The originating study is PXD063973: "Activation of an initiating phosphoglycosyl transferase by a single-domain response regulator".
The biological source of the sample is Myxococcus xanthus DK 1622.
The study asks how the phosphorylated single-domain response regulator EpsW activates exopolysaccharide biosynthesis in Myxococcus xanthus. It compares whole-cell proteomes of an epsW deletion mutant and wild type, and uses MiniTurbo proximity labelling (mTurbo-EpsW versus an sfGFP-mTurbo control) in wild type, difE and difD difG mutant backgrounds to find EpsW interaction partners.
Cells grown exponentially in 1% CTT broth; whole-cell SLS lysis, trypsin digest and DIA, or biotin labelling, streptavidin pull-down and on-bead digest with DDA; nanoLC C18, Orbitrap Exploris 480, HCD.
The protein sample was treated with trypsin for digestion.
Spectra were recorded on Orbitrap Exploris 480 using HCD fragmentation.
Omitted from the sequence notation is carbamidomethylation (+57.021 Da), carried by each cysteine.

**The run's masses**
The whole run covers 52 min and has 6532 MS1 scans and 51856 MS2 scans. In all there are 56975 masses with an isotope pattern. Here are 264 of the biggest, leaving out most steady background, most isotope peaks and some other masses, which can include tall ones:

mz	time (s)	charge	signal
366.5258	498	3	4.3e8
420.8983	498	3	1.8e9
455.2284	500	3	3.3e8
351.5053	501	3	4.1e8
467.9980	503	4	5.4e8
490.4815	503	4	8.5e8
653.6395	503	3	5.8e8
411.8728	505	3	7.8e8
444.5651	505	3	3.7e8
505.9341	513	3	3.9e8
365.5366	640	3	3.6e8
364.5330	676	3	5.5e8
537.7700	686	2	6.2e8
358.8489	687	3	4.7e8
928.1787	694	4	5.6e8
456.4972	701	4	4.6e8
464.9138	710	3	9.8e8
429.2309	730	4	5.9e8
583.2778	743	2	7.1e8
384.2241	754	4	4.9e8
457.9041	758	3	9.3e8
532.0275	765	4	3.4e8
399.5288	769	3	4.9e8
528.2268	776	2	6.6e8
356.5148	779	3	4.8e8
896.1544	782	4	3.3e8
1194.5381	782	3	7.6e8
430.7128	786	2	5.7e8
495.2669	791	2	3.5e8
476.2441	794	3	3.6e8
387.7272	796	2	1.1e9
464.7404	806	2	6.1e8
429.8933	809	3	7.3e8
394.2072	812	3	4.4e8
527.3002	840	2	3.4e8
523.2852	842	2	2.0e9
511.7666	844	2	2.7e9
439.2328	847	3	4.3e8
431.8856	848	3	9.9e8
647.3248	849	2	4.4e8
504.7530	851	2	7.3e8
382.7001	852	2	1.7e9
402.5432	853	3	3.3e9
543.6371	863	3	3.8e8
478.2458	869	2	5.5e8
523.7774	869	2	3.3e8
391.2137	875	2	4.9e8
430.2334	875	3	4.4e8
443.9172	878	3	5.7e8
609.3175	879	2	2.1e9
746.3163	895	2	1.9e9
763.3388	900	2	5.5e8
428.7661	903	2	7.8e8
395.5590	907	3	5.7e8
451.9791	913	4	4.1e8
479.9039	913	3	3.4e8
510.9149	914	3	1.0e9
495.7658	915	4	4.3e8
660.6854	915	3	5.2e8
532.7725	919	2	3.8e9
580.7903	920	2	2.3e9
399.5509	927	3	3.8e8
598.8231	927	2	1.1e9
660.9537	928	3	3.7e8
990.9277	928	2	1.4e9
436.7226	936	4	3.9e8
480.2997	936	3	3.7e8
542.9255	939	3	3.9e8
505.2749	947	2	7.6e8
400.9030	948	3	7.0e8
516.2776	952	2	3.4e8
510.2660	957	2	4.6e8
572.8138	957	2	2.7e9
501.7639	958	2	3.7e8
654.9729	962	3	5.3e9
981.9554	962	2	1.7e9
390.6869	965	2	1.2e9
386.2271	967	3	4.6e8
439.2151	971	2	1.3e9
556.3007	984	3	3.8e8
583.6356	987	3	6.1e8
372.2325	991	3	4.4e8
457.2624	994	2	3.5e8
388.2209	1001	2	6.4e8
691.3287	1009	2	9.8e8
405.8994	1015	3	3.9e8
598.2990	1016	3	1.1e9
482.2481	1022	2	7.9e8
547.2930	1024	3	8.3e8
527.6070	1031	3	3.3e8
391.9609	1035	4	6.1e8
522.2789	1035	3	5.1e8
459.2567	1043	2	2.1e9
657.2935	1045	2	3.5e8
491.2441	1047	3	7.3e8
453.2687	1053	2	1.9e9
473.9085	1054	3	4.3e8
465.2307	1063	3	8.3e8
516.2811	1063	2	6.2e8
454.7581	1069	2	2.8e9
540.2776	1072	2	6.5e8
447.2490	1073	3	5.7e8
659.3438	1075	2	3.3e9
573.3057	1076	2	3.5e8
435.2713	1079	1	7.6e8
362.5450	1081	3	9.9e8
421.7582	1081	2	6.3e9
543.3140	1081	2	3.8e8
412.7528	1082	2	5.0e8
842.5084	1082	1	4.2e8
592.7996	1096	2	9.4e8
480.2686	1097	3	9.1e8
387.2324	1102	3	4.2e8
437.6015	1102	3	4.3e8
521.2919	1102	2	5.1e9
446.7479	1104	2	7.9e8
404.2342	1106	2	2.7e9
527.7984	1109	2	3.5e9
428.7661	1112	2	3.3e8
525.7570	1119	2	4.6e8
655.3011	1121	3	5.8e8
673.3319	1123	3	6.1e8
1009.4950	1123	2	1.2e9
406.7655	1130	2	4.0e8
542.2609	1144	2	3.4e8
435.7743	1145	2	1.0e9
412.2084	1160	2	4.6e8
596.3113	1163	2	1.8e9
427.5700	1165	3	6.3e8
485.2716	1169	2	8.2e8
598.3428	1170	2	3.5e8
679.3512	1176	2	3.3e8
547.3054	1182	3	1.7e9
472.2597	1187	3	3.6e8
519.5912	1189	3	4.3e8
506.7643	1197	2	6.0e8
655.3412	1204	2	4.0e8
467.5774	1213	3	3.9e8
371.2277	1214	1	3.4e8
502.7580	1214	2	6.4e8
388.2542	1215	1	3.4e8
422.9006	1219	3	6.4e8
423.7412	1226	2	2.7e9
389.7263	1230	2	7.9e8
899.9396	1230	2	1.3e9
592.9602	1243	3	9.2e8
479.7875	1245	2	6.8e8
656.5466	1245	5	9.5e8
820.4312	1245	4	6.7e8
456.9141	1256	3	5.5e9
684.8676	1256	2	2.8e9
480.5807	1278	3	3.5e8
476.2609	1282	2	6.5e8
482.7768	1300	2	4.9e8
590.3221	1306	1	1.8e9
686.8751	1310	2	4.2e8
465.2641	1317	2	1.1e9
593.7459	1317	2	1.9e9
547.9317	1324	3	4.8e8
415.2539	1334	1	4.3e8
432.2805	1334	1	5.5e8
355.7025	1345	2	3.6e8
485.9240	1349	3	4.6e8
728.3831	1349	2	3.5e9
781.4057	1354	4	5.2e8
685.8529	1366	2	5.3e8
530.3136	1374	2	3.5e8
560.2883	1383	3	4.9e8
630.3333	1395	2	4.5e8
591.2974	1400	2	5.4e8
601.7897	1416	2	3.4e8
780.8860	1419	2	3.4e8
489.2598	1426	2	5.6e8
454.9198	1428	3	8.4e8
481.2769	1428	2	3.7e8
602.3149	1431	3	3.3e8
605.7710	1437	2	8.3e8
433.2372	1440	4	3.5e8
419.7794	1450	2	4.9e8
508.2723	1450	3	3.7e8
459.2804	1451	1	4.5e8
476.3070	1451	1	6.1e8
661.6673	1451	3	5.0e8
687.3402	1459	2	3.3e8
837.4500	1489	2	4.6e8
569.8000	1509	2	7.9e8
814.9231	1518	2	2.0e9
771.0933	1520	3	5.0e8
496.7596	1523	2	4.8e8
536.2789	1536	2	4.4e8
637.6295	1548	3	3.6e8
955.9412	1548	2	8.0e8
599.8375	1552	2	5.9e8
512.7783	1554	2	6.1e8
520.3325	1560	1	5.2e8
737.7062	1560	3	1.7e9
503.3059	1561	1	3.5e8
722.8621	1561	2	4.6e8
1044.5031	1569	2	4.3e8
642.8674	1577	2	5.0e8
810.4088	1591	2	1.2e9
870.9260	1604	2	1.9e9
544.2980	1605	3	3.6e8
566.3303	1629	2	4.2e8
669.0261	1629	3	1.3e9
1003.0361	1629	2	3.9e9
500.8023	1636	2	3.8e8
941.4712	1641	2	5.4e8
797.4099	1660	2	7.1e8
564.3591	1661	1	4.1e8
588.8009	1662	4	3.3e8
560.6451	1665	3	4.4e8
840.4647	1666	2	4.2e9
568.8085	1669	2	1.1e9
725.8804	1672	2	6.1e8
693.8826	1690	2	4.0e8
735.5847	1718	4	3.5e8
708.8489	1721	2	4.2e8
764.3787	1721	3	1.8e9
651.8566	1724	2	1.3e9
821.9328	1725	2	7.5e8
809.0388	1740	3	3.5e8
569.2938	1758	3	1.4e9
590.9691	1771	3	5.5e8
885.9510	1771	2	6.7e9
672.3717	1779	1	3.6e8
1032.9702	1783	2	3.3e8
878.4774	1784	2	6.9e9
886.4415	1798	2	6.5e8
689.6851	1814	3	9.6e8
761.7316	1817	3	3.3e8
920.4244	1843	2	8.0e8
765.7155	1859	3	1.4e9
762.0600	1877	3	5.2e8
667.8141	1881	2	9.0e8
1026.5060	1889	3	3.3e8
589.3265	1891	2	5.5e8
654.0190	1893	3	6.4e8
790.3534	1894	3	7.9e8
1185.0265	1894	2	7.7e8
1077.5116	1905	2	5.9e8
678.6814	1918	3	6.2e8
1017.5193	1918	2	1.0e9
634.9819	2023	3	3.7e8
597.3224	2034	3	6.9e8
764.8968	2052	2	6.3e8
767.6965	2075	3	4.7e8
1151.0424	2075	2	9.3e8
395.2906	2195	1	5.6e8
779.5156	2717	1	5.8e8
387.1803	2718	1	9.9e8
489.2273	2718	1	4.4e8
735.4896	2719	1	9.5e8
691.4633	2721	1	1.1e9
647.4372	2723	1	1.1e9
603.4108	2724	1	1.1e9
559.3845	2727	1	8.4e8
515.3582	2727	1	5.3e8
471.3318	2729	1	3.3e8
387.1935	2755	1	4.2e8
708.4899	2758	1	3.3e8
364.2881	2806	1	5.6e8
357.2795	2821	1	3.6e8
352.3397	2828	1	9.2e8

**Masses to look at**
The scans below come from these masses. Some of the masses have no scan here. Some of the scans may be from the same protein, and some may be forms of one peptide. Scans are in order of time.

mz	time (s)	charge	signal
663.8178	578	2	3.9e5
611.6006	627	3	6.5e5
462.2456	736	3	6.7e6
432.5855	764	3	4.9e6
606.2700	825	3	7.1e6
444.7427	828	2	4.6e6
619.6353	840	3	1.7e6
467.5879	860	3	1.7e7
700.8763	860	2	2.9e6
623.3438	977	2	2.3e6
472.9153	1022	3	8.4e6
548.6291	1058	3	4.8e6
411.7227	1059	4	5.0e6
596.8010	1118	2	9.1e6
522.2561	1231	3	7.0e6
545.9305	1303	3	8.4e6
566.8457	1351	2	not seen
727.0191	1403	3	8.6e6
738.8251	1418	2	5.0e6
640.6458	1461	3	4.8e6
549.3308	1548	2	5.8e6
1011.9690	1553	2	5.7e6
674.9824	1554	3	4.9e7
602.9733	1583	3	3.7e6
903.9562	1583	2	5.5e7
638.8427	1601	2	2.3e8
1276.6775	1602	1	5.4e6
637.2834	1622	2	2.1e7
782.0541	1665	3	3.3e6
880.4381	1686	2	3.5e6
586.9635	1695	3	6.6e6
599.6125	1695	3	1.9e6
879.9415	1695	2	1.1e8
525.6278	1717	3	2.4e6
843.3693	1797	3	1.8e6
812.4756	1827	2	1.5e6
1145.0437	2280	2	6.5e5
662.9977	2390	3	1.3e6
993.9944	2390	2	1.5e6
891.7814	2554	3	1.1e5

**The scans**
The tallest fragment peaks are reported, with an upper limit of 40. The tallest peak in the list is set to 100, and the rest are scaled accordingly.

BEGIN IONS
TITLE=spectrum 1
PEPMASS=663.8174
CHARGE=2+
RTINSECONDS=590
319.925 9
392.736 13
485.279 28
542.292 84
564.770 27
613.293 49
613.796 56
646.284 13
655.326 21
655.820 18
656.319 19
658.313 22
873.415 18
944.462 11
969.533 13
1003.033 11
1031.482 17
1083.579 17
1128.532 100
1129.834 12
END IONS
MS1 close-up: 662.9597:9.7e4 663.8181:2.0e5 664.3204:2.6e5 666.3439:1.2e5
Ranked matches: {"TPPSATNPDAEAR": "90%"}
Protein: Polyketide synthase type I (MXAN_3619, Q1D6B7)
Peaks accounted for: y11 2+ at 564.77, y12 2+ at 613.29, y12 2+ iso1 at 613.80, y6 at 658.31, y8 at 873.42, y10 at 1031.48, y11 at 1128.53

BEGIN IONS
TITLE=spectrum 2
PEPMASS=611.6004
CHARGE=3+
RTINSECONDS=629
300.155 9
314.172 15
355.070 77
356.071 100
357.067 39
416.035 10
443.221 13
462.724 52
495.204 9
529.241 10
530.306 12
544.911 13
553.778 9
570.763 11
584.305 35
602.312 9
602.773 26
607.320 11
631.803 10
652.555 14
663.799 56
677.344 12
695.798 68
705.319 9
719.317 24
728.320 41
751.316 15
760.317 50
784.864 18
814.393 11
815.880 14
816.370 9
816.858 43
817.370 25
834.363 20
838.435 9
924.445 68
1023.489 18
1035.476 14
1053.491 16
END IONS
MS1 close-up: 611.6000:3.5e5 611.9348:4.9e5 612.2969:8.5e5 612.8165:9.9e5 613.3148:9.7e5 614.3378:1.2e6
Ranked matches: {"AELEGEM[Oxidation]GDAHM[Oxidation]GVQAR": "80%", "AEIEGEM[Oxidation]GDAHM[Oxidation]GVQAR": "15%"}
Protein: Protein RecA 2 (recA2, P48292) (or a close relative)
Peaks accounted for, taking the likeliest candidate: b3 at 314.17, b4 at 443.22, y10 2+ at 529.24, y5 at 530.31, y15 3+ at 544.91, y11-CH4SO 2+ at 570.76, y11 2+ at 602.77, y13-CH4SO 2+ at 663.80, y6 at 677.34, y13 2+ at 695.80, y14-CH4SO 2+ at 728.32, y14-H2O 2+ at 751.32, y14 2+ at 760.32, y15-CH4SO 2+ at 784.86, y7 at 814.39, y15 2+ at 816.86
Another precursor seems to contribute: AVEPNEPGPGEK (2+), giving b3 at 300.16, y6 at 584.31, y9 at 924.45, y10 at 1053.49

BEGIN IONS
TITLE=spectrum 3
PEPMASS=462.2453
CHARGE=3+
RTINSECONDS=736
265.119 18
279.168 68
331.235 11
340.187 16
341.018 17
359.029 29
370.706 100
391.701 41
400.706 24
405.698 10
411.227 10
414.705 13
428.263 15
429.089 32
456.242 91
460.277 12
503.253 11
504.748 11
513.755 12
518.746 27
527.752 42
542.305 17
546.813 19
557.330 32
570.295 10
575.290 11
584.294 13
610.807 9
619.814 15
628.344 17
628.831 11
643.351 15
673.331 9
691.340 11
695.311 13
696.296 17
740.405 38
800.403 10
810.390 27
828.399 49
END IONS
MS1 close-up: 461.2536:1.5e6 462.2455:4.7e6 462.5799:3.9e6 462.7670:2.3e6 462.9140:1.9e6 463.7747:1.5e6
Ranked matches: {"EYLREHPEIAK": "99%"}
Protein: Protein RecA 2 (recA2, P48292)
Peaks accounted for: a2 at 265.12, y5 2+ at 279.17, y3 at 331.24, PEI internal at 340.19, b6-H2O 2+ at 405.70, PEIA internal at 411.23, b6 2+ at 414.71, p-H2O 3+ at 456.24, y4 at 460.28, b8-H2O 2+ at 518.75, b8 2+ at 527.75, y9 2+ at 546.81, y5 at 557.33, b9-H2O 2+ at 575.29, b9 2+ at 584.29, b10-H2O 2+ at 610.81, b10 2+ at 619.81, y10 2+ at 628.34, b5-H2O at 673.33, b5 at 691.34, a6 at 800.40, b6-H2O at 810.39, b6 at 828.40

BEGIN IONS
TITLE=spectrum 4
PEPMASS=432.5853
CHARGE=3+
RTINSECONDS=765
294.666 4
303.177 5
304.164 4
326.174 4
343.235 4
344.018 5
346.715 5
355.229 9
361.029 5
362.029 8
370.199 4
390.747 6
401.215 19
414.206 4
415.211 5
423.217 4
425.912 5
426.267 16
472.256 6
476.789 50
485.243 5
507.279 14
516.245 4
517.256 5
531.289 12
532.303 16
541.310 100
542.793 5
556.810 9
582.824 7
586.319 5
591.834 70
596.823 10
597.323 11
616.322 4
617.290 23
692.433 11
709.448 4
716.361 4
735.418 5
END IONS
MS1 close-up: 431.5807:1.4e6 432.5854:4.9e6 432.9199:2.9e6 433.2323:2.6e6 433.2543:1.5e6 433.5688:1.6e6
Ranked matches: {"LTETAAPARPLR": "99%"}
Protein: Polyketide synthase type I (MXAN_3619, Q1D6B7)
Peaks accounted for: b3-H2O at 326.17, y6-NH3 2+ at 346.72, y6 2+ at 355.23, y7 2+ at 390.75, y8 2+ at 426.27, y9 2+ at 476.79, y10-H2O 2+ at 532.30, y10 2+ at 541.31, y11-H2O 2+ at 582.82, y11 2+ at 591.83, y6 at 709.45

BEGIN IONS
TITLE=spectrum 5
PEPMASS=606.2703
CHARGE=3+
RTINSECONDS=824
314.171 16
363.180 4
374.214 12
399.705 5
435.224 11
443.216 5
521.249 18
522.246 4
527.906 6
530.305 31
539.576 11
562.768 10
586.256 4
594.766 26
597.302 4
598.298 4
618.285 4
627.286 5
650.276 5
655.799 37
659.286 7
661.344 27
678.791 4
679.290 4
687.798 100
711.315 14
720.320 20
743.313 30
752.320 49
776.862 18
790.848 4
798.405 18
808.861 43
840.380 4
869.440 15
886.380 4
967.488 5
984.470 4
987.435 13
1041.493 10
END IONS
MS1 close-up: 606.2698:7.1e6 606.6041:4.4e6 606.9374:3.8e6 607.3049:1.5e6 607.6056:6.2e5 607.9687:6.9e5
Ranked matches: {"AELEGEM[Oxidation]GDAHMGVQAR": "80%", "AEIEGEM[Oxidation]GDAHMGVQAR": "15%"}
Protein: Protein RecA 2 (recA2, P48292) (or a close relative)
Peaks accounted for, taking the likeliest candidate: b3 at 314.17, y3 at 374.21, y7 2+ at 399.71, y8 2+ at 435.22, b4 at 443.22, y10 2+ at 521.25, y5 at 530.31, y15 3+ at 539.58, y11-CH4SO 2+ at 562.77, y11-NH3 2+ at 586.26, y11 2+ at 594.77, y12-CH4SO 2+ at 627.29, y12-H2O 2+ at 650.28, y13-CH4SO 2+ at 655.80, y12 2+ at 659.29, y6 at 661.34, y13-H2O 2+ at 678.79, y13-NH3 2+ at 679.29, y13 2+ at 687.80, y14-CH4SO 2+ at 720.32, y14-H2O 2+ at 743.31, y14 2+ at 752.32, y15-CH4SO 2+ at 776.86, y7 at 798.41, y15 2+ at 808.86, y8 at 869.44, y9 at 984.47, y10 at 1041.49

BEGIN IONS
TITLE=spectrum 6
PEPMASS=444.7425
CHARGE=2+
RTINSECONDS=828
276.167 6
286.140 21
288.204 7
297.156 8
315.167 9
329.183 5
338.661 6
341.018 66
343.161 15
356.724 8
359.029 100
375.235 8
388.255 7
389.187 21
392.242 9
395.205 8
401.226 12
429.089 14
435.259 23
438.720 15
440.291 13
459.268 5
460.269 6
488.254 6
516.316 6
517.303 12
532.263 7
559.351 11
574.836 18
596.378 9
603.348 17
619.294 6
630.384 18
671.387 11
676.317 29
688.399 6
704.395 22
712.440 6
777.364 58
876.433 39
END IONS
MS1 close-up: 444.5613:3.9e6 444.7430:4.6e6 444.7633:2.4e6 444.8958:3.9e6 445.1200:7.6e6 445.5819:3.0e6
Ranked matches: {"SPTSVELR": "90%"}
Protein: TIGR02265 family protein (MXAN_4577, Q1D3M8)
Peaks accounted for: b3 at 286.14, y2 at 288.20, y7 2+ at 401.23, y4 at 516.32, y5 at 603.35, y6 at 704.40
Another precursor seems to contribute: LGDAVVTGSHYGR (3+), giving y3 at 395.21, y4 at 532.26, y5 at 619.29, y6 at 676.32, y7 at 777.36, y8 at 876.43

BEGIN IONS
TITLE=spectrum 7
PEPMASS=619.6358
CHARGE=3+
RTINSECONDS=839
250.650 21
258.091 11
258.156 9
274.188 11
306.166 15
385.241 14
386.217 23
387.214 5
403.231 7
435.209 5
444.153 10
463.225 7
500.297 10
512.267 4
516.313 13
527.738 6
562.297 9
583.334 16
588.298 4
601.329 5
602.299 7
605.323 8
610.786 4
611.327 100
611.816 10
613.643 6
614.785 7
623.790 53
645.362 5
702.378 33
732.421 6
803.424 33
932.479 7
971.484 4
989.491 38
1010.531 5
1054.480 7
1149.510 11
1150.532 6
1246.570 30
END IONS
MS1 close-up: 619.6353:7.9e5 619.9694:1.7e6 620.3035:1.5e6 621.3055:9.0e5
Ranked matches: {"TRQPQPCGETGEIEVR": "99%"}
Protein: Long-chain fatty acid--CoA ligase (MXAN_7148, Q1CWG2)
Peaks accounted for: PC internal at 258.09, b2 at 258.16, y2 at 274.19, b5 2+ at 306.17, b3 at 386.22, y3 at 403.23, PCGE internal at 444.15, b8 2+ at 463.23, y4 at 516.31, b9 2+ at 527.74, a5 at 583.33, b5 at 611.33, p-H2O 3+ at 613.64, y11-H2O 2+ at 614.79, y11 2+ at 623.79, y5 at 645.36, y6 at 702.38, y7 at 803.42, y8 at 932.48, y9-H2O at 971.48, y9 at 989.49, b9 at 1054.48, y10 at 1149.51, y11 at 1246.57

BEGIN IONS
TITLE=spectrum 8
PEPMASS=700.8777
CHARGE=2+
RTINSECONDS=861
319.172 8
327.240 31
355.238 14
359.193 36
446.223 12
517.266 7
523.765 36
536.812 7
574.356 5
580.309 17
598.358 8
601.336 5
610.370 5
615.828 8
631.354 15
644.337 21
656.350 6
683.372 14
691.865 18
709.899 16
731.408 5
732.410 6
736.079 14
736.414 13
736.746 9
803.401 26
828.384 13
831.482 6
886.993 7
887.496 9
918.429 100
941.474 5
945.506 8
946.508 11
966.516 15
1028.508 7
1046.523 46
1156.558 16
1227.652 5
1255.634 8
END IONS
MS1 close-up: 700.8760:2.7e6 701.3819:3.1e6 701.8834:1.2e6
Ranked matches: {"IGAIKN[Deamidated]GDNVVGSR": "99%"}
Protein: Protein RecA 2 (recA2, P48292)
Peaks accounted for: y3 at 319.17, a4 at 327.24, b4 at 355.24, y10 2+ at 523.77, y11 2+ at 580.31, b6 at 598.36, y12 2+ at 615.83, y6 at 631.35, y13 2+ at 644.34, y8 at 803.40, y9 at 918.43, y10-H2O at 1028.51, y10 at 1046.52

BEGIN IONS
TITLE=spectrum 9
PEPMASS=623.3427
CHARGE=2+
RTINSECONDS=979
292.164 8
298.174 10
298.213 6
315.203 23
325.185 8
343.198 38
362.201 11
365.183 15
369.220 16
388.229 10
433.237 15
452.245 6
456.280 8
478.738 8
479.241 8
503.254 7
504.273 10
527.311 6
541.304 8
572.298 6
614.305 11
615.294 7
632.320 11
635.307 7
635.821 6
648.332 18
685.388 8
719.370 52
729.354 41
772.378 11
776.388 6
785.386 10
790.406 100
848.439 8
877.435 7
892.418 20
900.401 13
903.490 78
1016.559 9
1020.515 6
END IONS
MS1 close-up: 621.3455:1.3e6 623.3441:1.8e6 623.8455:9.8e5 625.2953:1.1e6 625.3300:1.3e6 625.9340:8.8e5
Ranked matches: {"SAALLASQAAGASK": "99%"}
Protein: Polyketide synthase type I (MXAN_3619, Q1D6B7)
Peaks accounted for: ALL internal at 298.21, a4 at 315.20, b4-H2O at 325.19, b4 at 343.20, y4 at 362.20, y5 at 433.24, y10 2+ at 452.25, b5 at 456.28, y6 at 504.27, b6 at 527.31, y7 at 632.32, y8 at 719.37, y9-H2O at 772.38, y9 at 790.41, y10 at 903.49, y11 at 1016.56

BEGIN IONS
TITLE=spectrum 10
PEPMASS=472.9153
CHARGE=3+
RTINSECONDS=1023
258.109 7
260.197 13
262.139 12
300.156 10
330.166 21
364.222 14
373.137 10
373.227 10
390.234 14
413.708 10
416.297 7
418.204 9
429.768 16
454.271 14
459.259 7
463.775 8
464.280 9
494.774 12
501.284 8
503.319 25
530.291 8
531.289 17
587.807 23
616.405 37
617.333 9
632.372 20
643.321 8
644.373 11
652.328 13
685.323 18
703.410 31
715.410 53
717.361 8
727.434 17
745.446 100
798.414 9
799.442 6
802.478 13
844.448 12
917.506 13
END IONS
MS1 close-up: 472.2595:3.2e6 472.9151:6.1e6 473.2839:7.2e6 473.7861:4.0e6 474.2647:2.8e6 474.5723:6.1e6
Ranked matches: {"LEDAADVATDKLR": "99%"}
Protein: FtsH ternary system domain-containing protein (MXAN_2899, Q1D8B3)
Peaks accounted for: DAA internal at 258.11, a3 at 330.17, DAAD internal at 373.14, y3 at 416.30, y8 2+ at 459.26, y9 2+ at 494.77, y10 2+ at 530.29, y11 2+ at 587.81, y5 at 632.37, y12-H2O 2+ at 643.32, y12 2+ at 652.33, y6 at 703.41, y7 at 802.48, y8 at 917.51
Another precursor seems to contribute: SLELLKDK (2+), giving y2 at 262.14, y3 at 390.23, y4 at 503.32, y5 at 616.41, y6 at 745.45

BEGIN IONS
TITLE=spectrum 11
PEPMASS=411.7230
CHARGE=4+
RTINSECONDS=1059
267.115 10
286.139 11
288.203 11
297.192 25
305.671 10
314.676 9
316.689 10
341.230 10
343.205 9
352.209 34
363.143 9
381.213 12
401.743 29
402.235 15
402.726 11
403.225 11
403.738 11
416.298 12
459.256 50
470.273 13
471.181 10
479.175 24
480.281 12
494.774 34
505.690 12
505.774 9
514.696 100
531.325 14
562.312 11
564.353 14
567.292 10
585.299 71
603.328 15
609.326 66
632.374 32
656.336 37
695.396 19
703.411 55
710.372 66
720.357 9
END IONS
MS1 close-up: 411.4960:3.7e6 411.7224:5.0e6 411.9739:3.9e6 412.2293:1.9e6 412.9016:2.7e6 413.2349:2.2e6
Relative to scan 10, this peptide measures about 227.14 Da heavier. The peaks in common include scan 10's y3, y5, y6, y8 2+ and y9 2+.
Ranked matches: {"ARLEDAADVATDKLR": "99%"}
Protein: FtsH ternary system domain-containing protein (MXAN_2899, Q1D8B3)
Peaks accounted for: ADV internal at 286.14, y2 at 288.20, y5 2+ at 316.69, b3 at 341.23, y6-H2O 2+ at 343.21, y6 2+ at 352.21, y7 2+ at 401.74, y3 at 416.30, y8 2+ at 459.26, b4 at 470.27, y9 2+ at 494.77, y4 at 531.33, b5-H2O at 567.29, b5 at 585.30, y5 at 632.37, b6 at 656.34, y6 at 703.41

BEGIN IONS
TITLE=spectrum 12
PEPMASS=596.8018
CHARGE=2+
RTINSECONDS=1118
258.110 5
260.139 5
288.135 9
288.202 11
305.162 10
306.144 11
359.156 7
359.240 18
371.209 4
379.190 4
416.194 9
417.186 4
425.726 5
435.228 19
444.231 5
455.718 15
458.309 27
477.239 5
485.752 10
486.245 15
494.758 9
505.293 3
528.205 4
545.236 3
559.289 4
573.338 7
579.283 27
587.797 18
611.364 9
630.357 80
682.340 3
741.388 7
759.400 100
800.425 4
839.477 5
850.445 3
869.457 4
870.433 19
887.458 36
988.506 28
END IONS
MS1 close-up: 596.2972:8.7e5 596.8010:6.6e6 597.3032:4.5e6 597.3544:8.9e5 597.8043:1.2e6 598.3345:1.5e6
Ranked matches: {"GFTQEGDVALR": "99%"}
Protein: FtsH ternary system domain-containing protein (MXAN_2899, Q1D8B3)
Peaks accounted for: QE internal at 258.11, b3-H2O at 288.14, y2 at 288.20, b3 at 306.14, TQE internal at 359.16, y3 at 359.24, b4-H2O at 416.19, y8-H2O 2+ at 435.23, y8 2+ at 444.23, y4 at 458.31, y9-H2O 2+ at 485.75, y9-NH3 2+ at 486.25, y9 2+ at 494.76, b5-H2O at 545.24, y10-H2O 2+ at 559.29, y5 at 573.34, p-H2O 2+ at 587.80, y6 at 630.36, y7-H2O at 741.39, y7 at 759.40, y8-NH3 at 870.43, y8 at 887.46, y9 at 988.51

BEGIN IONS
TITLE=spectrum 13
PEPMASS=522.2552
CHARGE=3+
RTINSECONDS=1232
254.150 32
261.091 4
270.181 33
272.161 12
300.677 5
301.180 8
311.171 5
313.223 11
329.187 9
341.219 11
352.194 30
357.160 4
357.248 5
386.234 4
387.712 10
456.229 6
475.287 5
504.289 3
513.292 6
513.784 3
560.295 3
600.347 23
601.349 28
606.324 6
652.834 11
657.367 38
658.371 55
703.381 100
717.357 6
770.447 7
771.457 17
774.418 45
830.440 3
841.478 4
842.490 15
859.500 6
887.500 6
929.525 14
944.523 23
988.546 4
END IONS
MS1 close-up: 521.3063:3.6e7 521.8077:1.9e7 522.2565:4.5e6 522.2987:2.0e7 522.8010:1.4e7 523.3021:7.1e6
Ranked matches: {"CWVVFTDGGPLASR": "90%"}
Protein: Polyketide synthase type I (MXAN_3619, Q1D6B7)
Peaks accounted for: y6 2+ at 300.68, y7 2+ at 329.19, y11 2+ at 560.30, y6 at 600.35, y7 at 657.37
Another precursor seems to contribute: VGIAPMGAVTK (2+), giving b3 at 270.18, b4 at 341.22, y5 at 475.29, y6 at 606.32, y7 at 703.38, y8 at 774.42, y9 at 887.50, y10 at 944.52

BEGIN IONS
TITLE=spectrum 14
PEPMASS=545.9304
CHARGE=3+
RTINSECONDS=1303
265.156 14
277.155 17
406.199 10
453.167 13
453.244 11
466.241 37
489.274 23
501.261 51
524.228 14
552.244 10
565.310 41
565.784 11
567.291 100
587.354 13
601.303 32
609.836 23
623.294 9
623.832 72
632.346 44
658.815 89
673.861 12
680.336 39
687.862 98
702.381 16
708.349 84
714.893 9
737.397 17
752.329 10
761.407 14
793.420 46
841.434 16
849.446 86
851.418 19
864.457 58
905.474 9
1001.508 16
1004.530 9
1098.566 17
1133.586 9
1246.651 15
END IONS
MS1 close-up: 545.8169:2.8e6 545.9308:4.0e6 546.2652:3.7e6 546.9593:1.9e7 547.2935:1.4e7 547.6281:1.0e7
Ranked matches: {"GYVDAEHALDVGYAR": "99%"}
Protein: Protein RecA 2 (recA2, P48292)
Peaks accounted for: y4 at 466.24, y9 2+ at 501.26, y5 at 565.31, y10 2+ at 565.78, y11 2+ at 601.30, y12 2+ at 658.82, y6 at 680.34, y13 2+ at 708.35, y7 at 793.42, y8 at 864.46, y9 at 1001.51

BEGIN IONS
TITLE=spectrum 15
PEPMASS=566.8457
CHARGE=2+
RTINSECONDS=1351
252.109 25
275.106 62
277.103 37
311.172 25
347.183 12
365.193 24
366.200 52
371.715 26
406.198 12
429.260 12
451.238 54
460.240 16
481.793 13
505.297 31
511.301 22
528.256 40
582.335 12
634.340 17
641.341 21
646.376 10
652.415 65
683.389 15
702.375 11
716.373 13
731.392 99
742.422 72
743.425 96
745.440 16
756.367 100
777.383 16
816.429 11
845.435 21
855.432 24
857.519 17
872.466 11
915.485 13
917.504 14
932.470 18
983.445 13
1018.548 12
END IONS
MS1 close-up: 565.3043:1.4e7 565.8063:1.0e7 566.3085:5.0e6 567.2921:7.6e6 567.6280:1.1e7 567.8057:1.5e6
Ranked matches: {"VAPNVPAPLVR": "60%"}
Protein: non-specific serine/threonine protein kinase (MXAN_6317, Q1CYT1), if the peptide is right
Peaks accounted for: y9 2+ at 481.79, y6 at 652.42
Another precursor seems to contribute: HNLYLDVNPETGSIK (3+), giving b2 at 252.11, b3 at 365.19, y5 at 505.30, b4 at 528.26, y6 at 634.34, b5 at 641.34, y7 at 731.39, b6 at 756.37, y8 at 845.44, b7 at 855.43

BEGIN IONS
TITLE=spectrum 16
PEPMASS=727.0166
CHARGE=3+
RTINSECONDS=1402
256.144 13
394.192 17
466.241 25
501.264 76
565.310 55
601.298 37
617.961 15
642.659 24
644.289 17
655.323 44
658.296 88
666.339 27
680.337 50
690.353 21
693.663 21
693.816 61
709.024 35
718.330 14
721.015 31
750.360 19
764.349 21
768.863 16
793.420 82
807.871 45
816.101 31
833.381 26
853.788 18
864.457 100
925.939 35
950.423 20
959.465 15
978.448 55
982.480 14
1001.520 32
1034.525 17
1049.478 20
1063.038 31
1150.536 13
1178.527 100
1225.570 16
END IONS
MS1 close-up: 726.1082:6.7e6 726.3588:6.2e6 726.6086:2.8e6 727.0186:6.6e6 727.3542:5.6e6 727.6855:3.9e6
Compared with scan 14, the neutral mass is about 543.26 Da heavier. The peaks in common include scan 14's y4, y5, y6, y7, y8, y9 and y9 2+.
Ranked matches: {"RGGICGYVDAEHALDVGYAR": "99%"}
Protein: Protein RecA 2 (recA2, P48292)
Peaks accounted for: y4 at 466.24, y9 2+ at 501.26, y5 at 565.31, b12 2+ at 658.30, y6 at 680.34, b13 2+ at 693.82, p-H2O 3+ at 721.02, b14 2+ at 750.36, b7 at 764.35, y7 at 793.42, b15 2+ at 807.87, y8 at 864.46, b9 at 978.45, y9 at 1001.52, b10 at 1049.48, a11 at 1150.54, b11 at 1178.53

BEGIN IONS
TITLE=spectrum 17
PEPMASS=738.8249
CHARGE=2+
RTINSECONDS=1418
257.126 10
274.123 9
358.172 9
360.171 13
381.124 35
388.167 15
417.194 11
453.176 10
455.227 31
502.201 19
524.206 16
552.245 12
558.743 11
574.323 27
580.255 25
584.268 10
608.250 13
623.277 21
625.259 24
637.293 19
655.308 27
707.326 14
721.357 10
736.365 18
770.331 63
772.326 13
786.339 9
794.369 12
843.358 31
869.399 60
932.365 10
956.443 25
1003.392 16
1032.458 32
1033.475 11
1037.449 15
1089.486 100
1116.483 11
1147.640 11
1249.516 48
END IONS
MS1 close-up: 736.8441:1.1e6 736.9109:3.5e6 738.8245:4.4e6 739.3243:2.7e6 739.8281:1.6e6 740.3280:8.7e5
Ranked matches: {"GGICGYVDAEHALD": "99%"}
Protein: Protein RecA 2 (recA2, P48292)
Peaks accounted for: IC internal at 274.12, a4 at 360.17, CGY internal at 381.12, b4 at 388.17, DAEH internal at 453.18, y4 at 455.23, b11 2+ at 580.26, y5 at 584.27, b6 at 608.25, y11 2+ at 625.26, y6-H2O at 637.29, y6 at 655.31, b7 at 707.33, y7 at 770.33, y8 at 869.40, y9 at 1032.46, y10 at 1089.49, y11 at 1249.52

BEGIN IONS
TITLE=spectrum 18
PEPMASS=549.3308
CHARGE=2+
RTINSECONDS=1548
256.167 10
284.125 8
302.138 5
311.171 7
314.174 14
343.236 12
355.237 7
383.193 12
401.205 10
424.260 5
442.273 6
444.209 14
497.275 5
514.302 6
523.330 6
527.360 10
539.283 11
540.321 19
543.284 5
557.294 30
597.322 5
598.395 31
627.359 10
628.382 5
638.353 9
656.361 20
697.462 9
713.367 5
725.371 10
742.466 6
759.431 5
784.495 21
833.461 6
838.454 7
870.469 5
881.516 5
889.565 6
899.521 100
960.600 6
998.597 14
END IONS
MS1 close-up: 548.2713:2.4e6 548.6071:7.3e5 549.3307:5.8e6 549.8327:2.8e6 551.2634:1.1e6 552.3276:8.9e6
Ranked matches: {"VVDSVAALVPK": "99%"}
Protein: Protein RecA 2 (recA2, P48292)
Peaks accounted for: AAL internal at 256.17, VDS-H2O internal at 284.13, VDS internal at 302.14, b3 at 314.17, y3 at 343.24, VAAL internal at 355.24, b4-H2O at 383.19, b4 at 401.21, y5 at 527.36, p-H2O 2+ at 540.32, y6 at 598.40, y7 at 697.46, y8 at 784.50, y9-H2O at 881.52, y9 at 899.52, y10 at 998.60

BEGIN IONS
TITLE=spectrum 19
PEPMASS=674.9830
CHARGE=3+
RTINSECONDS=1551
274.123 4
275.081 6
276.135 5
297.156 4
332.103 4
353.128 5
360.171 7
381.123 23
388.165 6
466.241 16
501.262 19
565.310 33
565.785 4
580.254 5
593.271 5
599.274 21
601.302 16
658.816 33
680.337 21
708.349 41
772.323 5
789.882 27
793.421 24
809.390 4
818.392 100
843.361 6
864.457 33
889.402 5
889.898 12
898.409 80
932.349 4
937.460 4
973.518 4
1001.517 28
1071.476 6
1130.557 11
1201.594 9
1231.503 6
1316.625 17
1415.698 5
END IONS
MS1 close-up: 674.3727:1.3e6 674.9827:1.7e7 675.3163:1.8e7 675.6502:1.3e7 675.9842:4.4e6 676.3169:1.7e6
Compared with scan 16, this peptide measures about 156.10 Da lighter. Shared peaks include that scan's y4, y5, y6, y7, y8, y9 and y9 2+.
Ranked matches: {"GGICGYVDAEHALDVGYAR": "99%"}
Protein: Protein RecA 2 (recA2, P48292)
Peaks accounted for: IC internal at 274.12, a4 at 360.17, CGY internal at 381.12, b4 at 388.17, y4 at 466.24, y9 2+ at 501.26, y5 at 565.31, y10 2+ at 565.79, y16 3+ at 599.27, y11 2+ at 601.30, y12 2+ at 658.82, y6 at 680.34, y13 2+ at 708.35, y14 2+ at 789.88, y7 at 793.42, y15-H2O 2+ at 809.39, y15 2+ at 818.39, y8 at 864.46, b17 2+ at 889.40, y16-NH3 2+ at 889.90, y16 2+ at 898.41, y9 at 1001.52, y10 at 1130.56, y11 at 1201.59, y12 at 1316.63, y13 at 1415.70

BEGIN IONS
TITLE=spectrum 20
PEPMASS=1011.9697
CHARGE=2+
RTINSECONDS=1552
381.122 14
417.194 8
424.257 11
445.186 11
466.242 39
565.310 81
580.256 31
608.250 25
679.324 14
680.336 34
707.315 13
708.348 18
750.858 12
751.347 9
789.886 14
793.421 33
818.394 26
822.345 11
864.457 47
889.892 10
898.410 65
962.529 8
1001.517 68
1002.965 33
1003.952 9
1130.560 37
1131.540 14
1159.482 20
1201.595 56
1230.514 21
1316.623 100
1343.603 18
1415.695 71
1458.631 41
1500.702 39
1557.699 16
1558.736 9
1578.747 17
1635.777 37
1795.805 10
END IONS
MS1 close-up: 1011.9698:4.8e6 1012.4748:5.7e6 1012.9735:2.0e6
Same neutral mass as scan 19, at another charge and at about the same time. Shared peaks include that scan's y10, y11, y12, y13, y13 2+, y14 2+, y15 2+ and y16 2+.
Ranked matches: {"GGICGYVDAEHALDVGYAR": "99%"}
Protein: Protein RecA 2 (recA2, P48292)
Peaks accounted for: CGY internal at 381.12, a5 at 417.19, b5 at 445.19, y4 at 466.24, y5 at 565.31, a6 at 580.26, b6 at 608.25, a7 at 679.32, y6 at 680.34, b7 at 707.32, y13 2+ at 708.35, y14 2+ at 789.89, y7 at 793.42, y15 2+ at 818.39, b8 at 822.35, y8 at 864.46, y16-NH3 2+ at 889.89, y16 2+ at 898.41, y9 at 1001.52, p-H2O 2+ at 1002.97, y10 at 1130.56, b11 at 1159.48, y11 at 1201.60, b12 at 1230.51, y12 at 1316.62, b13 at 1343.60, y13 at 1415.70, b14 at 1458.63, b15 at 1557.70, y14 at 1578.75, y15 at 1635.78, y16 at 1795.81

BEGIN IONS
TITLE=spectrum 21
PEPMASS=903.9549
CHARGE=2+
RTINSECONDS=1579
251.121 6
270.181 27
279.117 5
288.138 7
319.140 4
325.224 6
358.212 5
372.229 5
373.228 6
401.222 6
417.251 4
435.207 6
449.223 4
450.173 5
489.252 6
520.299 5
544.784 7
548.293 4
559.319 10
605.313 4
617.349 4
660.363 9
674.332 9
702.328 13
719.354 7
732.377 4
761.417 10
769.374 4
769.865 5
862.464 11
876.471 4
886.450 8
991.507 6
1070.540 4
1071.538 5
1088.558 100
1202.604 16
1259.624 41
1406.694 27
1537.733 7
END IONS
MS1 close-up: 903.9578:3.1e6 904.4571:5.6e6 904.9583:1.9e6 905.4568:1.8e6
Ranked matches: {"IGVMFGNPETTTGGNALK": "99%"}
Protein: Protein RecA 2 (recA2, P48292) (or a close relative)
Peaks accounted for: MF-CO internal at 251.12, b3 at 270.18, MF internal at 279.12, GVM internal at 288.14, FGN internal at 319.14, a4 at 373.23, b4 at 401.22, GVMF internal at 435.21, a5 at 520.30, y11 2+ at 544.78, b5 at 548.29, y6 at 559.32, b6 at 605.31, y7 at 660.36, b7-NH3 at 702.33, b7 at 719.35, y8 at 761.42, y15 2+ at 769.37, y9 at 862.46, y10 at 991.51, y11-H2O at 1070.54, y11-NH3 at 1071.54, y11 at 1088.56, y12 at 1202.60, y13 at 1259.62, y14 at 1406.69, y15 at 1537.73

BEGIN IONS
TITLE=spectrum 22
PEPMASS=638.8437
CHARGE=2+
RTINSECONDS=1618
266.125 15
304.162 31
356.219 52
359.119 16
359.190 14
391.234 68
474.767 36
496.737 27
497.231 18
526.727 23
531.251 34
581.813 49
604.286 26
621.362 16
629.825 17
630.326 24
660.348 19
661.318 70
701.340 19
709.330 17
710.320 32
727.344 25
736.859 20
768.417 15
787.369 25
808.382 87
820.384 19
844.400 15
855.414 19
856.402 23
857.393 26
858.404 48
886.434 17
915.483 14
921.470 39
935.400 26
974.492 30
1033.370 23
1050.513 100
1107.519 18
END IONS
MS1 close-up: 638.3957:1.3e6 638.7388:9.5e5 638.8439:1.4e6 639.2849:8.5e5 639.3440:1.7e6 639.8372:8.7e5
Ranked matches: {"IIEIFGPESSGK": "90%"}
Protein: Protein RecA 2 (recA2, P48292)
Peaks accounted for: b3 at 356.22, p-NH3 2+ at 630.33, y7 at 661.32, y8 at 808.38, y9 at 921.47, y10 at 1050.51

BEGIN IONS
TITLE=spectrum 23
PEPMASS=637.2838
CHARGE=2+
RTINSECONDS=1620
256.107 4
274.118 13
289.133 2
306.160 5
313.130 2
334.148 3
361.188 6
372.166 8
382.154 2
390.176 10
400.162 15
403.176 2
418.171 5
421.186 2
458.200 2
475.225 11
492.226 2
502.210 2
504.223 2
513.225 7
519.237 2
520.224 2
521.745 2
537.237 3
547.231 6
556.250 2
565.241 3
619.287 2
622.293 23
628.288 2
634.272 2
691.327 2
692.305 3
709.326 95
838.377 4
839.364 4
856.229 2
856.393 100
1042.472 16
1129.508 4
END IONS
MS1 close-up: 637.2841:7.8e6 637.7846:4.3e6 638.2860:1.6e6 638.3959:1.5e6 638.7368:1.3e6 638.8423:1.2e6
Ranked matches: {"SGSWFSFNGER": "99%"}
Protein: Protein RecA 2 (recA2, P48292)
Peaks accounted for: SW-H2O internal at 256.11, SW internal at 274.12, a4 at 390.18, b4-H2O at 400.16, SWF-H2O internal at 403.18, b4 at 418.17, SWF internal at 421.19, y4-NH3 at 458.20, y4 at 475.23, y8-NH3 2+ at 513.23, y8 2+ at 521.75, b5-H2O at 547.23, y9-H2O 2+ at 556.25, b5 at 565.24, y5 at 622.29, y6-NH3 at 692.31, y6 at 709.33, y7-H2O at 838.38, y7-NH3 at 839.36, y7 at 856.39, y8 at 1042.47, y9 at 1129.51

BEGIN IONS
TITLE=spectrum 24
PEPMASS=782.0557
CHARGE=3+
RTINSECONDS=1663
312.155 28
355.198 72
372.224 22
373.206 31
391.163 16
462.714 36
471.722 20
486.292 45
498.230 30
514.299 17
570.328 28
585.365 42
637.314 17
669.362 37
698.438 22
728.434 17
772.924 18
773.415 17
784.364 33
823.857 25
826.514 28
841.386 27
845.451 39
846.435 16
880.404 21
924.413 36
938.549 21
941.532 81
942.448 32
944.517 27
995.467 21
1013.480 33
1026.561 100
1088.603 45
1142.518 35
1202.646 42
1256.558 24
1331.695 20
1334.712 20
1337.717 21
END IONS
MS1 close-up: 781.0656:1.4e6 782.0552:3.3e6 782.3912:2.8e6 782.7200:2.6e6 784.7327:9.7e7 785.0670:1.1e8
Ranked matches: {"AHPVSYEGTAENFDQLVLEPK": "99%"}
Protein: Thioredoxin (MXAN_6931, Q1CX28)
Peaks accounted for: y3-H2O at 355.20, y3 at 373.21, ENF internal at 391.16, b9-H2O 2+ at 462.71, b9 2+ at 471.72, y4 at 486.29, b10-H2O 2+ at 498.23, y5 at 585.37, b6-H2O at 637.31, y6 at 698.44, b7 at 784.36, b15 2+ at 823.86, y7 at 826.51, b8 at 841.39, b16 2+ at 880.40, b9-H2O at 924.41, y8 at 941.53, b9 at 942.45, b10-H2O at 995.47, b10 at 1013.48, y9 at 1088.60, b11 at 1142.52, y10 at 1202.65, b12 at 1256.56, y11 at 1331.70

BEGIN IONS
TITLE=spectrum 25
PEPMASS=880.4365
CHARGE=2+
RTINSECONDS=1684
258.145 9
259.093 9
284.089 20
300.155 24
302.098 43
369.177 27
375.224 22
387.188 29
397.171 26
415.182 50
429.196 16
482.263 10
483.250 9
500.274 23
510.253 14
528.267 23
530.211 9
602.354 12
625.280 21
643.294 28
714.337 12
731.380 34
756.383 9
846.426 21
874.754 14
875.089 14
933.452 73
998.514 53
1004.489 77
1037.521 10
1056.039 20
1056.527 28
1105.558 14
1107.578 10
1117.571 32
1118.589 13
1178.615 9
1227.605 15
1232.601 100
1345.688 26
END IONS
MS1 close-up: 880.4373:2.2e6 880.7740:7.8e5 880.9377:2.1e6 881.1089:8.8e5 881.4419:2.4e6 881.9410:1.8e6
Ranked matches: {"EGDLIDLASN[Deamidated]ENIVEK": "90%", "EGDLIDLASNEN[Deamidated]IVEK": "5%"}
Protein: Protein RecA 2 (recA2, P48292)
Peaks accounted for, taking the likeliest candidate: y2-H2O at 258.15, b3-H2O at 284.09, DLA internal at 300.16, b3 at 302.10, y3 at 375.22, a4 at 387.19, b4-H2O at 397.17, b4 at 415.18, a5 at 500.27, b5-H2O at 510.25, b5 at 528.27, y5 at 602.35, b6-H2O at 625.28, b6 at 643.29, b7 at 756.38, y7 at 846.43, y8 at 933.45, y9 at 1004.49, y10 at 1117.57, y11 at 1232.60, y12 at 1345.69

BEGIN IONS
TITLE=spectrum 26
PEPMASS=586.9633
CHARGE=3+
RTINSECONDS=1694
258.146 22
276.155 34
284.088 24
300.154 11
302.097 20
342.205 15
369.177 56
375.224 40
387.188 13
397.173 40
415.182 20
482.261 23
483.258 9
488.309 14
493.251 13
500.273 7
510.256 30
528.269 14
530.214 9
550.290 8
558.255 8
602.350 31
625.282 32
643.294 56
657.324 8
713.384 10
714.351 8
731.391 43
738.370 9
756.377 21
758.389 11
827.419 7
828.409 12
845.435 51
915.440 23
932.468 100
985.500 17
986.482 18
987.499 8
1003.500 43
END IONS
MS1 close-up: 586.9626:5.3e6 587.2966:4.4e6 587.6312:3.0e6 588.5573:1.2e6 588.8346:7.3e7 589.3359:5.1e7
Against scan 25, this peptide measures about 0.99 Da lighter. The peaks in common include scan 25's b3, b4, b5, b6, b7, y3 and y5. Moved by the same mass: that scan's y7 to 845.44, y8 to 932.47, y9 to 1003.50.
Ranked matches: {"EGDLIDLASNENIVEK": "99%"}
Protein: Protein RecA 2 (recA2, P48292)
Peaks accounted for: y2-H2O at 258.15, y2 at 276.16, b3-H2O at 284.09, DLA internal at 300.15, b3 at 302.10, DLI internal at 342.21, y3 at 375.22, a4 at 387.19, b4-H2O at 397.17, b4 at 415.18, y4 at 488.31, y9-H2O 2+ at 493.25, a5 at 500.27, b5-H2O at 510.26, b5 at 528.27, y10-NH3 2+ at 550.29, y5 at 602.35, b6-H2O at 625.28, b6 at 643.29, y6-H2O at 713.38, y6 at 731.39, b7-H2O at 738.37, b7 at 756.38, b8 at 827.42, y7-NH3 at 828.41, y7 at 845.44, y8-NH3 at 915.44, y8 at 932.47, y9-H2O at 985.50, y9-NH3 at 986.48, y9 at 1003.50

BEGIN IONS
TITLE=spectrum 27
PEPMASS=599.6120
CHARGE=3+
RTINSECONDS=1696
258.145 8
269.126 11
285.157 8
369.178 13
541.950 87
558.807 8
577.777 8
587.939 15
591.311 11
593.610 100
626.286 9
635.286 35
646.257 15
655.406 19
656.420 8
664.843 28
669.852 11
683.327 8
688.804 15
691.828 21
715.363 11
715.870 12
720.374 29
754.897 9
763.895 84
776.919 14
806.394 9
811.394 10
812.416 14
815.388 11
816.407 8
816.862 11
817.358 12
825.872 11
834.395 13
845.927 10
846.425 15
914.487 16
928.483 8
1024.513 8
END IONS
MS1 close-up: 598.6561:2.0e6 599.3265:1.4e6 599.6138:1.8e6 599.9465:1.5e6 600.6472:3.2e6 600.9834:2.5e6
Ranked matches: {"EGDLIDLASNENIVEK with a calcium ion in place of two protons (+37.947 Da); the site is not settled": "40%"}
Protein: Protein RecA 2 (recA2, P48292), if the peptide is right
Peaks accounted for: y2-H2O at 258.15, y10 2+ at 577.78, p-H2O 3+ at 593.61, y11-H2O 2+ at 626.29, y11 2+ at 635.29, y12-NH3 2+ at 683.33, y12 2+ at 691.83, y15-NH3 2+ at 825.87, y15 2+ at 834.40

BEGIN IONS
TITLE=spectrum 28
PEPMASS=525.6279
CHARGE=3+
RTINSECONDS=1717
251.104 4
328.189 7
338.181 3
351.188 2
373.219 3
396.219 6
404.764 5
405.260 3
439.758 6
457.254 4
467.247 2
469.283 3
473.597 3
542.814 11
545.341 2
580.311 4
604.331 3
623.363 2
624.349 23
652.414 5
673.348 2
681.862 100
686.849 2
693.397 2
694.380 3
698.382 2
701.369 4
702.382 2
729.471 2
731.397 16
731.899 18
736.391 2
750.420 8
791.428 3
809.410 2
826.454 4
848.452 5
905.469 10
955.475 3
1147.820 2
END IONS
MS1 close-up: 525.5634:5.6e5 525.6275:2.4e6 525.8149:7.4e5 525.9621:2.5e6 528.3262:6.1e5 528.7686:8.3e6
Ranked matches: {"LVDYFERPPLLGR": "99%"}
Protein: Cephalosporin hydroxylase family protein (MXAN_4410, Q1D442)
Peaks accounted for: b3 at 328.19, y7 2+ at 404.76, y8 2+ at 469.28, y9 2+ at 542.81, y10 2+ at 624.35, y6 at 652.41, y11-NH3 2+ at 673.35, y11 2+ at 681.86, y12 2+ at 731.40, y12 2+ iso1 at 731.90

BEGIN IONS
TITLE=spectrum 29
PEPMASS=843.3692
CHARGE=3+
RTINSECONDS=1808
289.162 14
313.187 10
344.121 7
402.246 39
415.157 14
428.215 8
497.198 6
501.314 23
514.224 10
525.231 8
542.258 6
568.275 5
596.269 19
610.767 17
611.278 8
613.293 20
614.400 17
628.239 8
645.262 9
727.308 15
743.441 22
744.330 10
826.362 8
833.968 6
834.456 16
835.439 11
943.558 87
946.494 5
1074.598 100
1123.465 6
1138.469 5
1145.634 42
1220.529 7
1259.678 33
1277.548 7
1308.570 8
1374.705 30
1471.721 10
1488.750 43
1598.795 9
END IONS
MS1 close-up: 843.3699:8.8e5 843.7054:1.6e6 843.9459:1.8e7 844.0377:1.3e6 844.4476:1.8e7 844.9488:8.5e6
Ranked matches: unidentified
Some peaks fit a peptide that may have been co-isolated: VVNDNAMVTELVLNR (2+), giving y2 at 289.16, b3 at 313.19, y3 at 402.25, b4 at 428.22, y4 at 501.31, b5 at 542.26, b6 at 613.29, y5 at 614.40, y6 at 743.44, b7 at 744.33, y8 at 943.56, y9 at 1074.60, y10 at 1145.63, y11 at 1259.68, y12 at 1374.71, y13 at 1488.75

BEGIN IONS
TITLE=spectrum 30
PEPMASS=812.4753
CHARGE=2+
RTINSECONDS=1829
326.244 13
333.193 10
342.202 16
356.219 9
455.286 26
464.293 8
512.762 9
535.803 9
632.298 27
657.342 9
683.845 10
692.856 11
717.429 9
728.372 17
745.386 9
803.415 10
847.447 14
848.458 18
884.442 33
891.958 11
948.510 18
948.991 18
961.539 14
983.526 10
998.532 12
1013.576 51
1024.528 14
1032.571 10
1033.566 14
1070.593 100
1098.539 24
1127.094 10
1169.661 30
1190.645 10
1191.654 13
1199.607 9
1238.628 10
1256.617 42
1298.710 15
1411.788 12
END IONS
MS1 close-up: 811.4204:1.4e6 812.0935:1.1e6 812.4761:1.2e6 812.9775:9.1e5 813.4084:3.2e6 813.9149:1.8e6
Ranked matches: {"VLLEVGPAQSLTAVAR": "90%"}
Protein: Polyketide synthase type I (MXAN_3619, Q1D6B7)
Peaks accounted for: b3 at 326.24, LEV internal at 342.20, LLE internal at 356.22, b4 at 455.29, y11 2+ at 535.80, y7 at 717.43, y10 at 1013.58, y11 at 1070.59, y12 at 1169.66, b12-NH3 at 1191.65, y13 at 1298.71, y14 at 1411.79

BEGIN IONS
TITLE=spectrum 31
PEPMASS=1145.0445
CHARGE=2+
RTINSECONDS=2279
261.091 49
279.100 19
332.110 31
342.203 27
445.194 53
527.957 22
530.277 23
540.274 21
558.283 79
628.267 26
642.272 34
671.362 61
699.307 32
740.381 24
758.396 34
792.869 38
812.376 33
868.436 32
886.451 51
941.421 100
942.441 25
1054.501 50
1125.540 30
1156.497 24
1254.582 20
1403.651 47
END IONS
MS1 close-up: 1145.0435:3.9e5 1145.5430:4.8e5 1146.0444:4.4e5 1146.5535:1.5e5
Ranked matches: {"TDDLLLSQPDTGEQALEIAEM": "90%"}
Protein: Protein RecA 2 (recA2, P48292)
Peaks accounted for: y2-H2O at 261.09, y2 at 279.10, b3 at 332.11, DLL internal at 342.20, b4 at 445.19, b5-H2O at 540.27, b5 at 558.28, b6 at 671.36, b7-H2O at 740.38, b7 at 758.40, b8-H2O at 868.44, b8 at 886.45, y13 at 1403.65

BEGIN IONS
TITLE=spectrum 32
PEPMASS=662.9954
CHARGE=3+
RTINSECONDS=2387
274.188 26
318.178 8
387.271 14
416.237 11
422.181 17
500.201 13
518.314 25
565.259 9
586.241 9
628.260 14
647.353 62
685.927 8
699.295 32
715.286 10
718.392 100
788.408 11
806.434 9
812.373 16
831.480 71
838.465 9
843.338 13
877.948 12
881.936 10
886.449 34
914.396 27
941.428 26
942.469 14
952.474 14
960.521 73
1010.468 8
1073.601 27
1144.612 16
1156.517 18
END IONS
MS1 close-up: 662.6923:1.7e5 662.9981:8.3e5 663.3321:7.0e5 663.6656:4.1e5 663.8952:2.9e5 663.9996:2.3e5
Ranked matches: {"SQPDTGEQALEIAEMLVR": "99%"}
Protein: Protein RecA 2 (recA2, P48292)
Peaks accounted for: y2 at 274.19, y3 at 387.27, y7 2+ at 416.24, PDTGE internal at 500.20, y4 at 518.31, b6 at 586.24, PDTGEQ internal at 628.26, y5 at 647.35, b7 at 715.29, y6 at 718.39, y7 at 831.48, b8 at 843.34, y16-NH3 2+ at 877.95, y16 2+ at 886.45, b9 at 914.40, y8 at 960.52, y9 at 1073.60, b11 at 1156.52

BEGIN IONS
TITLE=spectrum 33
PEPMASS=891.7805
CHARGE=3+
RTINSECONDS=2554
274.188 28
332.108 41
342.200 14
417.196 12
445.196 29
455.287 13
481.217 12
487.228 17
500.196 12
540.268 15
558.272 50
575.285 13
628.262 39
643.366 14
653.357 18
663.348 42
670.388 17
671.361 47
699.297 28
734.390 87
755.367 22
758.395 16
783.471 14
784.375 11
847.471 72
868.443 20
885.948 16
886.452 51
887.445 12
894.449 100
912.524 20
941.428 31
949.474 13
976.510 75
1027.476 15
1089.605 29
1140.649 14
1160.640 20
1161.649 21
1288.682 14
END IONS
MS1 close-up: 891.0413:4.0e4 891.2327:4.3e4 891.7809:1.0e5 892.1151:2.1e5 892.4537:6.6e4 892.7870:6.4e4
Relative to scan 31, the neutral mass is about 384.25 Da heavier. Recurring here: that scan's b3, b4, b5, b6, b7 and b8. Moved by the same mass: that scan's y2 to 663.35 (y5 here).
Ranked matches: {"TDDLLLSQPDTGEQALEIAEM[Oxidation]LVR": "99%"}
Protein: Protein RecA 2 (recA2, P48292)
Peaks accounted for: y2 at 274.19, b3 at 332.11, DLL internal at 342.20, a4 at 417.20, b4 at 445.20, DLLL internal at 455.29, PDTGE internal at 500.20, b5-H2O at 540.27, b5 at 558.27, PDTGEQ internal at 628.26, a6 at 643.37, b6-H2O at 653.36, y5 at 663.35, y6-CH4SO at 670.39, b6 at 671.36, y6 at 734.39, b7 at 758.40, y7-CH4SO at 783.47, y7 at 847.47, b8-H2O at 868.44, y16-NH3 2+ at 885.95, b8 at 886.45, y16 2+ at 894.45, y17-H2O 2+ at 949.47, y8 at 976.51, y9 at 1089.61, y10 at 1160.64, y10 iso1 at 1161.65, y11 at 1288.68

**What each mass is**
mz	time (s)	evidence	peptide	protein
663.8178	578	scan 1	TPPSATNPDAEAR	Polyketide synthase type I (Q1D6B7)
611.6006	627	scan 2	AELEGEM[Oxidation]GDAHM[Oxidation]GVQAR (I or L uncertain)	recA2 (or a close relative)
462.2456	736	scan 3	EYLREHPEIAK	recA2
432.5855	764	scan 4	LTETAAPARPLR	Polyketide synthase type I (Q1D6B7)
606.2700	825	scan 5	AELEGEM[Oxidation]GDAHMGVQAR (I or L uncertain)	recA2 (or a close relative)
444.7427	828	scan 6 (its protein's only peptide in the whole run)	SPTSVELR	TIGR02265 family protein (Q1D3M8) (rests on one peptide)
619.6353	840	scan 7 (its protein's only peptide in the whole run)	TRQPQPCGETGEIEVR	Long-chain fatty acid--CoA ligase (Q1CWG2) (rests on one peptide)
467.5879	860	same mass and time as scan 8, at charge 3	IGAIKN[Deamidated]GDNVVGSR	recA2
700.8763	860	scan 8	IGAIKN[Deamidated]GDNVVGSR	recA2
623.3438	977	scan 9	SAALLASQAAGASK	Polyketide synthase type I (Q1D6B7)
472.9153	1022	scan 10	LEDAADVATDKLR	FtsH ternary system domain-containing protein (Q1D8B3)
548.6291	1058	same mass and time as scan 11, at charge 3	ARLEDAADVATDKLR	FtsH ternary system domain-containing protein (Q1D8B3)
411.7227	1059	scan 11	ARLEDAADVATDKLR	FtsH ternary system domain-containing protein (Q1D8B3)
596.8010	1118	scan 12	GFTQEGDVALR	FtsH ternary system domain-containing protein (Q1D8B3)
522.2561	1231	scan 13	CWVVFTDGGPLASR	Polyketide synthase type I (Q1D6B7)
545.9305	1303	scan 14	GYVDAEHALDVGYAR	recA2
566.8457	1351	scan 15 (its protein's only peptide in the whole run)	VAPNVPAPLVR (uncertain)	non-specific serine/threonine protein kinase (Q1CYT1), if the peptide is right (rests on one peptide)
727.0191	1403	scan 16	RGGICGYVDAEHALDVGYAR	recA2
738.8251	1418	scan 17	GGICGYVDAEHALD	recA2
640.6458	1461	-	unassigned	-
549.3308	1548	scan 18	VVDSVAALVPK	recA2
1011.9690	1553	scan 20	GGICGYVDAEHALDVGYAR	recA2
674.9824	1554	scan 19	GGICGYVDAEHALDVGYAR	recA2
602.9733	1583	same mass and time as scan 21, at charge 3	IGVMFGNPETTTGGNALK	recA2 (or a close relative)
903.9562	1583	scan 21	IGVMFGNPETTTGGNALK	recA2 (or a close relative)
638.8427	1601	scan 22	IIEIFGPESSGK	recA2
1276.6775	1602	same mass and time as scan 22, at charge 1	IIEIFGPESSGK	recA2
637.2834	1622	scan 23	SGSWFSFNGER	recA2
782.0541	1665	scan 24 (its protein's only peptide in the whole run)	AHPVSYEGTAENFDQLVLEPK	Thioredoxin (Q1CX28) (rests on one peptide)
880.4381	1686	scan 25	EGDLIDLASN[Deamidated]ENIVEK (site uncertain)	recA2
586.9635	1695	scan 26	EGDLIDLASNENIVEK	recA2
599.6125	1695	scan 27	EGDLIDLASNENIVEK + a calcium ion in place of two protons (+37.947 Da) (site open) (only a guess)	recA2, if the peptide is right
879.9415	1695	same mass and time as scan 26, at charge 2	EGDLIDLASNENIVEK	recA2
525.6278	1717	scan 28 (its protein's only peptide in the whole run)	LVDYFERPPLLGR	Cephalosporin hydroxylase family protein (Q1D442) (rests on one peptide)
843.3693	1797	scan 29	unassigned	-
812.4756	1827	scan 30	VLLEVGPAQSLTAVAR	Polyketide synthase type I (Q1D6B7)
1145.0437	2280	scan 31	TDDLLLSQPDTGEQALEIAEM	recA2
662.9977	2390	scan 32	SQPDTGEQALEIAEMLVR	recA2
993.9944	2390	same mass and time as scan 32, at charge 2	SQPDTGEQALEIAEMLVR	recA2
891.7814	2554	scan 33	TDDLLLSQPDTGEQALEIAEM[Oxidation]LVR	recA2

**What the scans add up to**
- Scans 1, 4, 9, 13 and 30: 5 peptides of Polyketide synthase type I (MXAN_3619, Q1D6B7). These scans cover residues 842-857, 933-946, 977-990, 1183-1194 and 1312-1324 of its 1580 residues.
- Scans 2, 3, 5, 8, 14, 16, 17, 18, 19, 20, 21, 22, 23, 25, 26, 31, 32 and 33: 15 peptides of Protein RecA 2 (recA2, P48292). These scans cover residues 64-75, 89-108, 114-137, 145-172, 202-219, 231-244, 274-300 and 310-320 of its 358 residues. 2 of the peptides could also come from a close relative. Scan 27 may belong here too.
- Scans 10, 11 and 12: 3 peptides of FtsH ternary system domain-containing protein (MXAN_2899, Q1D8B3). These scans cover residues 50-60 and 116-130 of its 188 residues.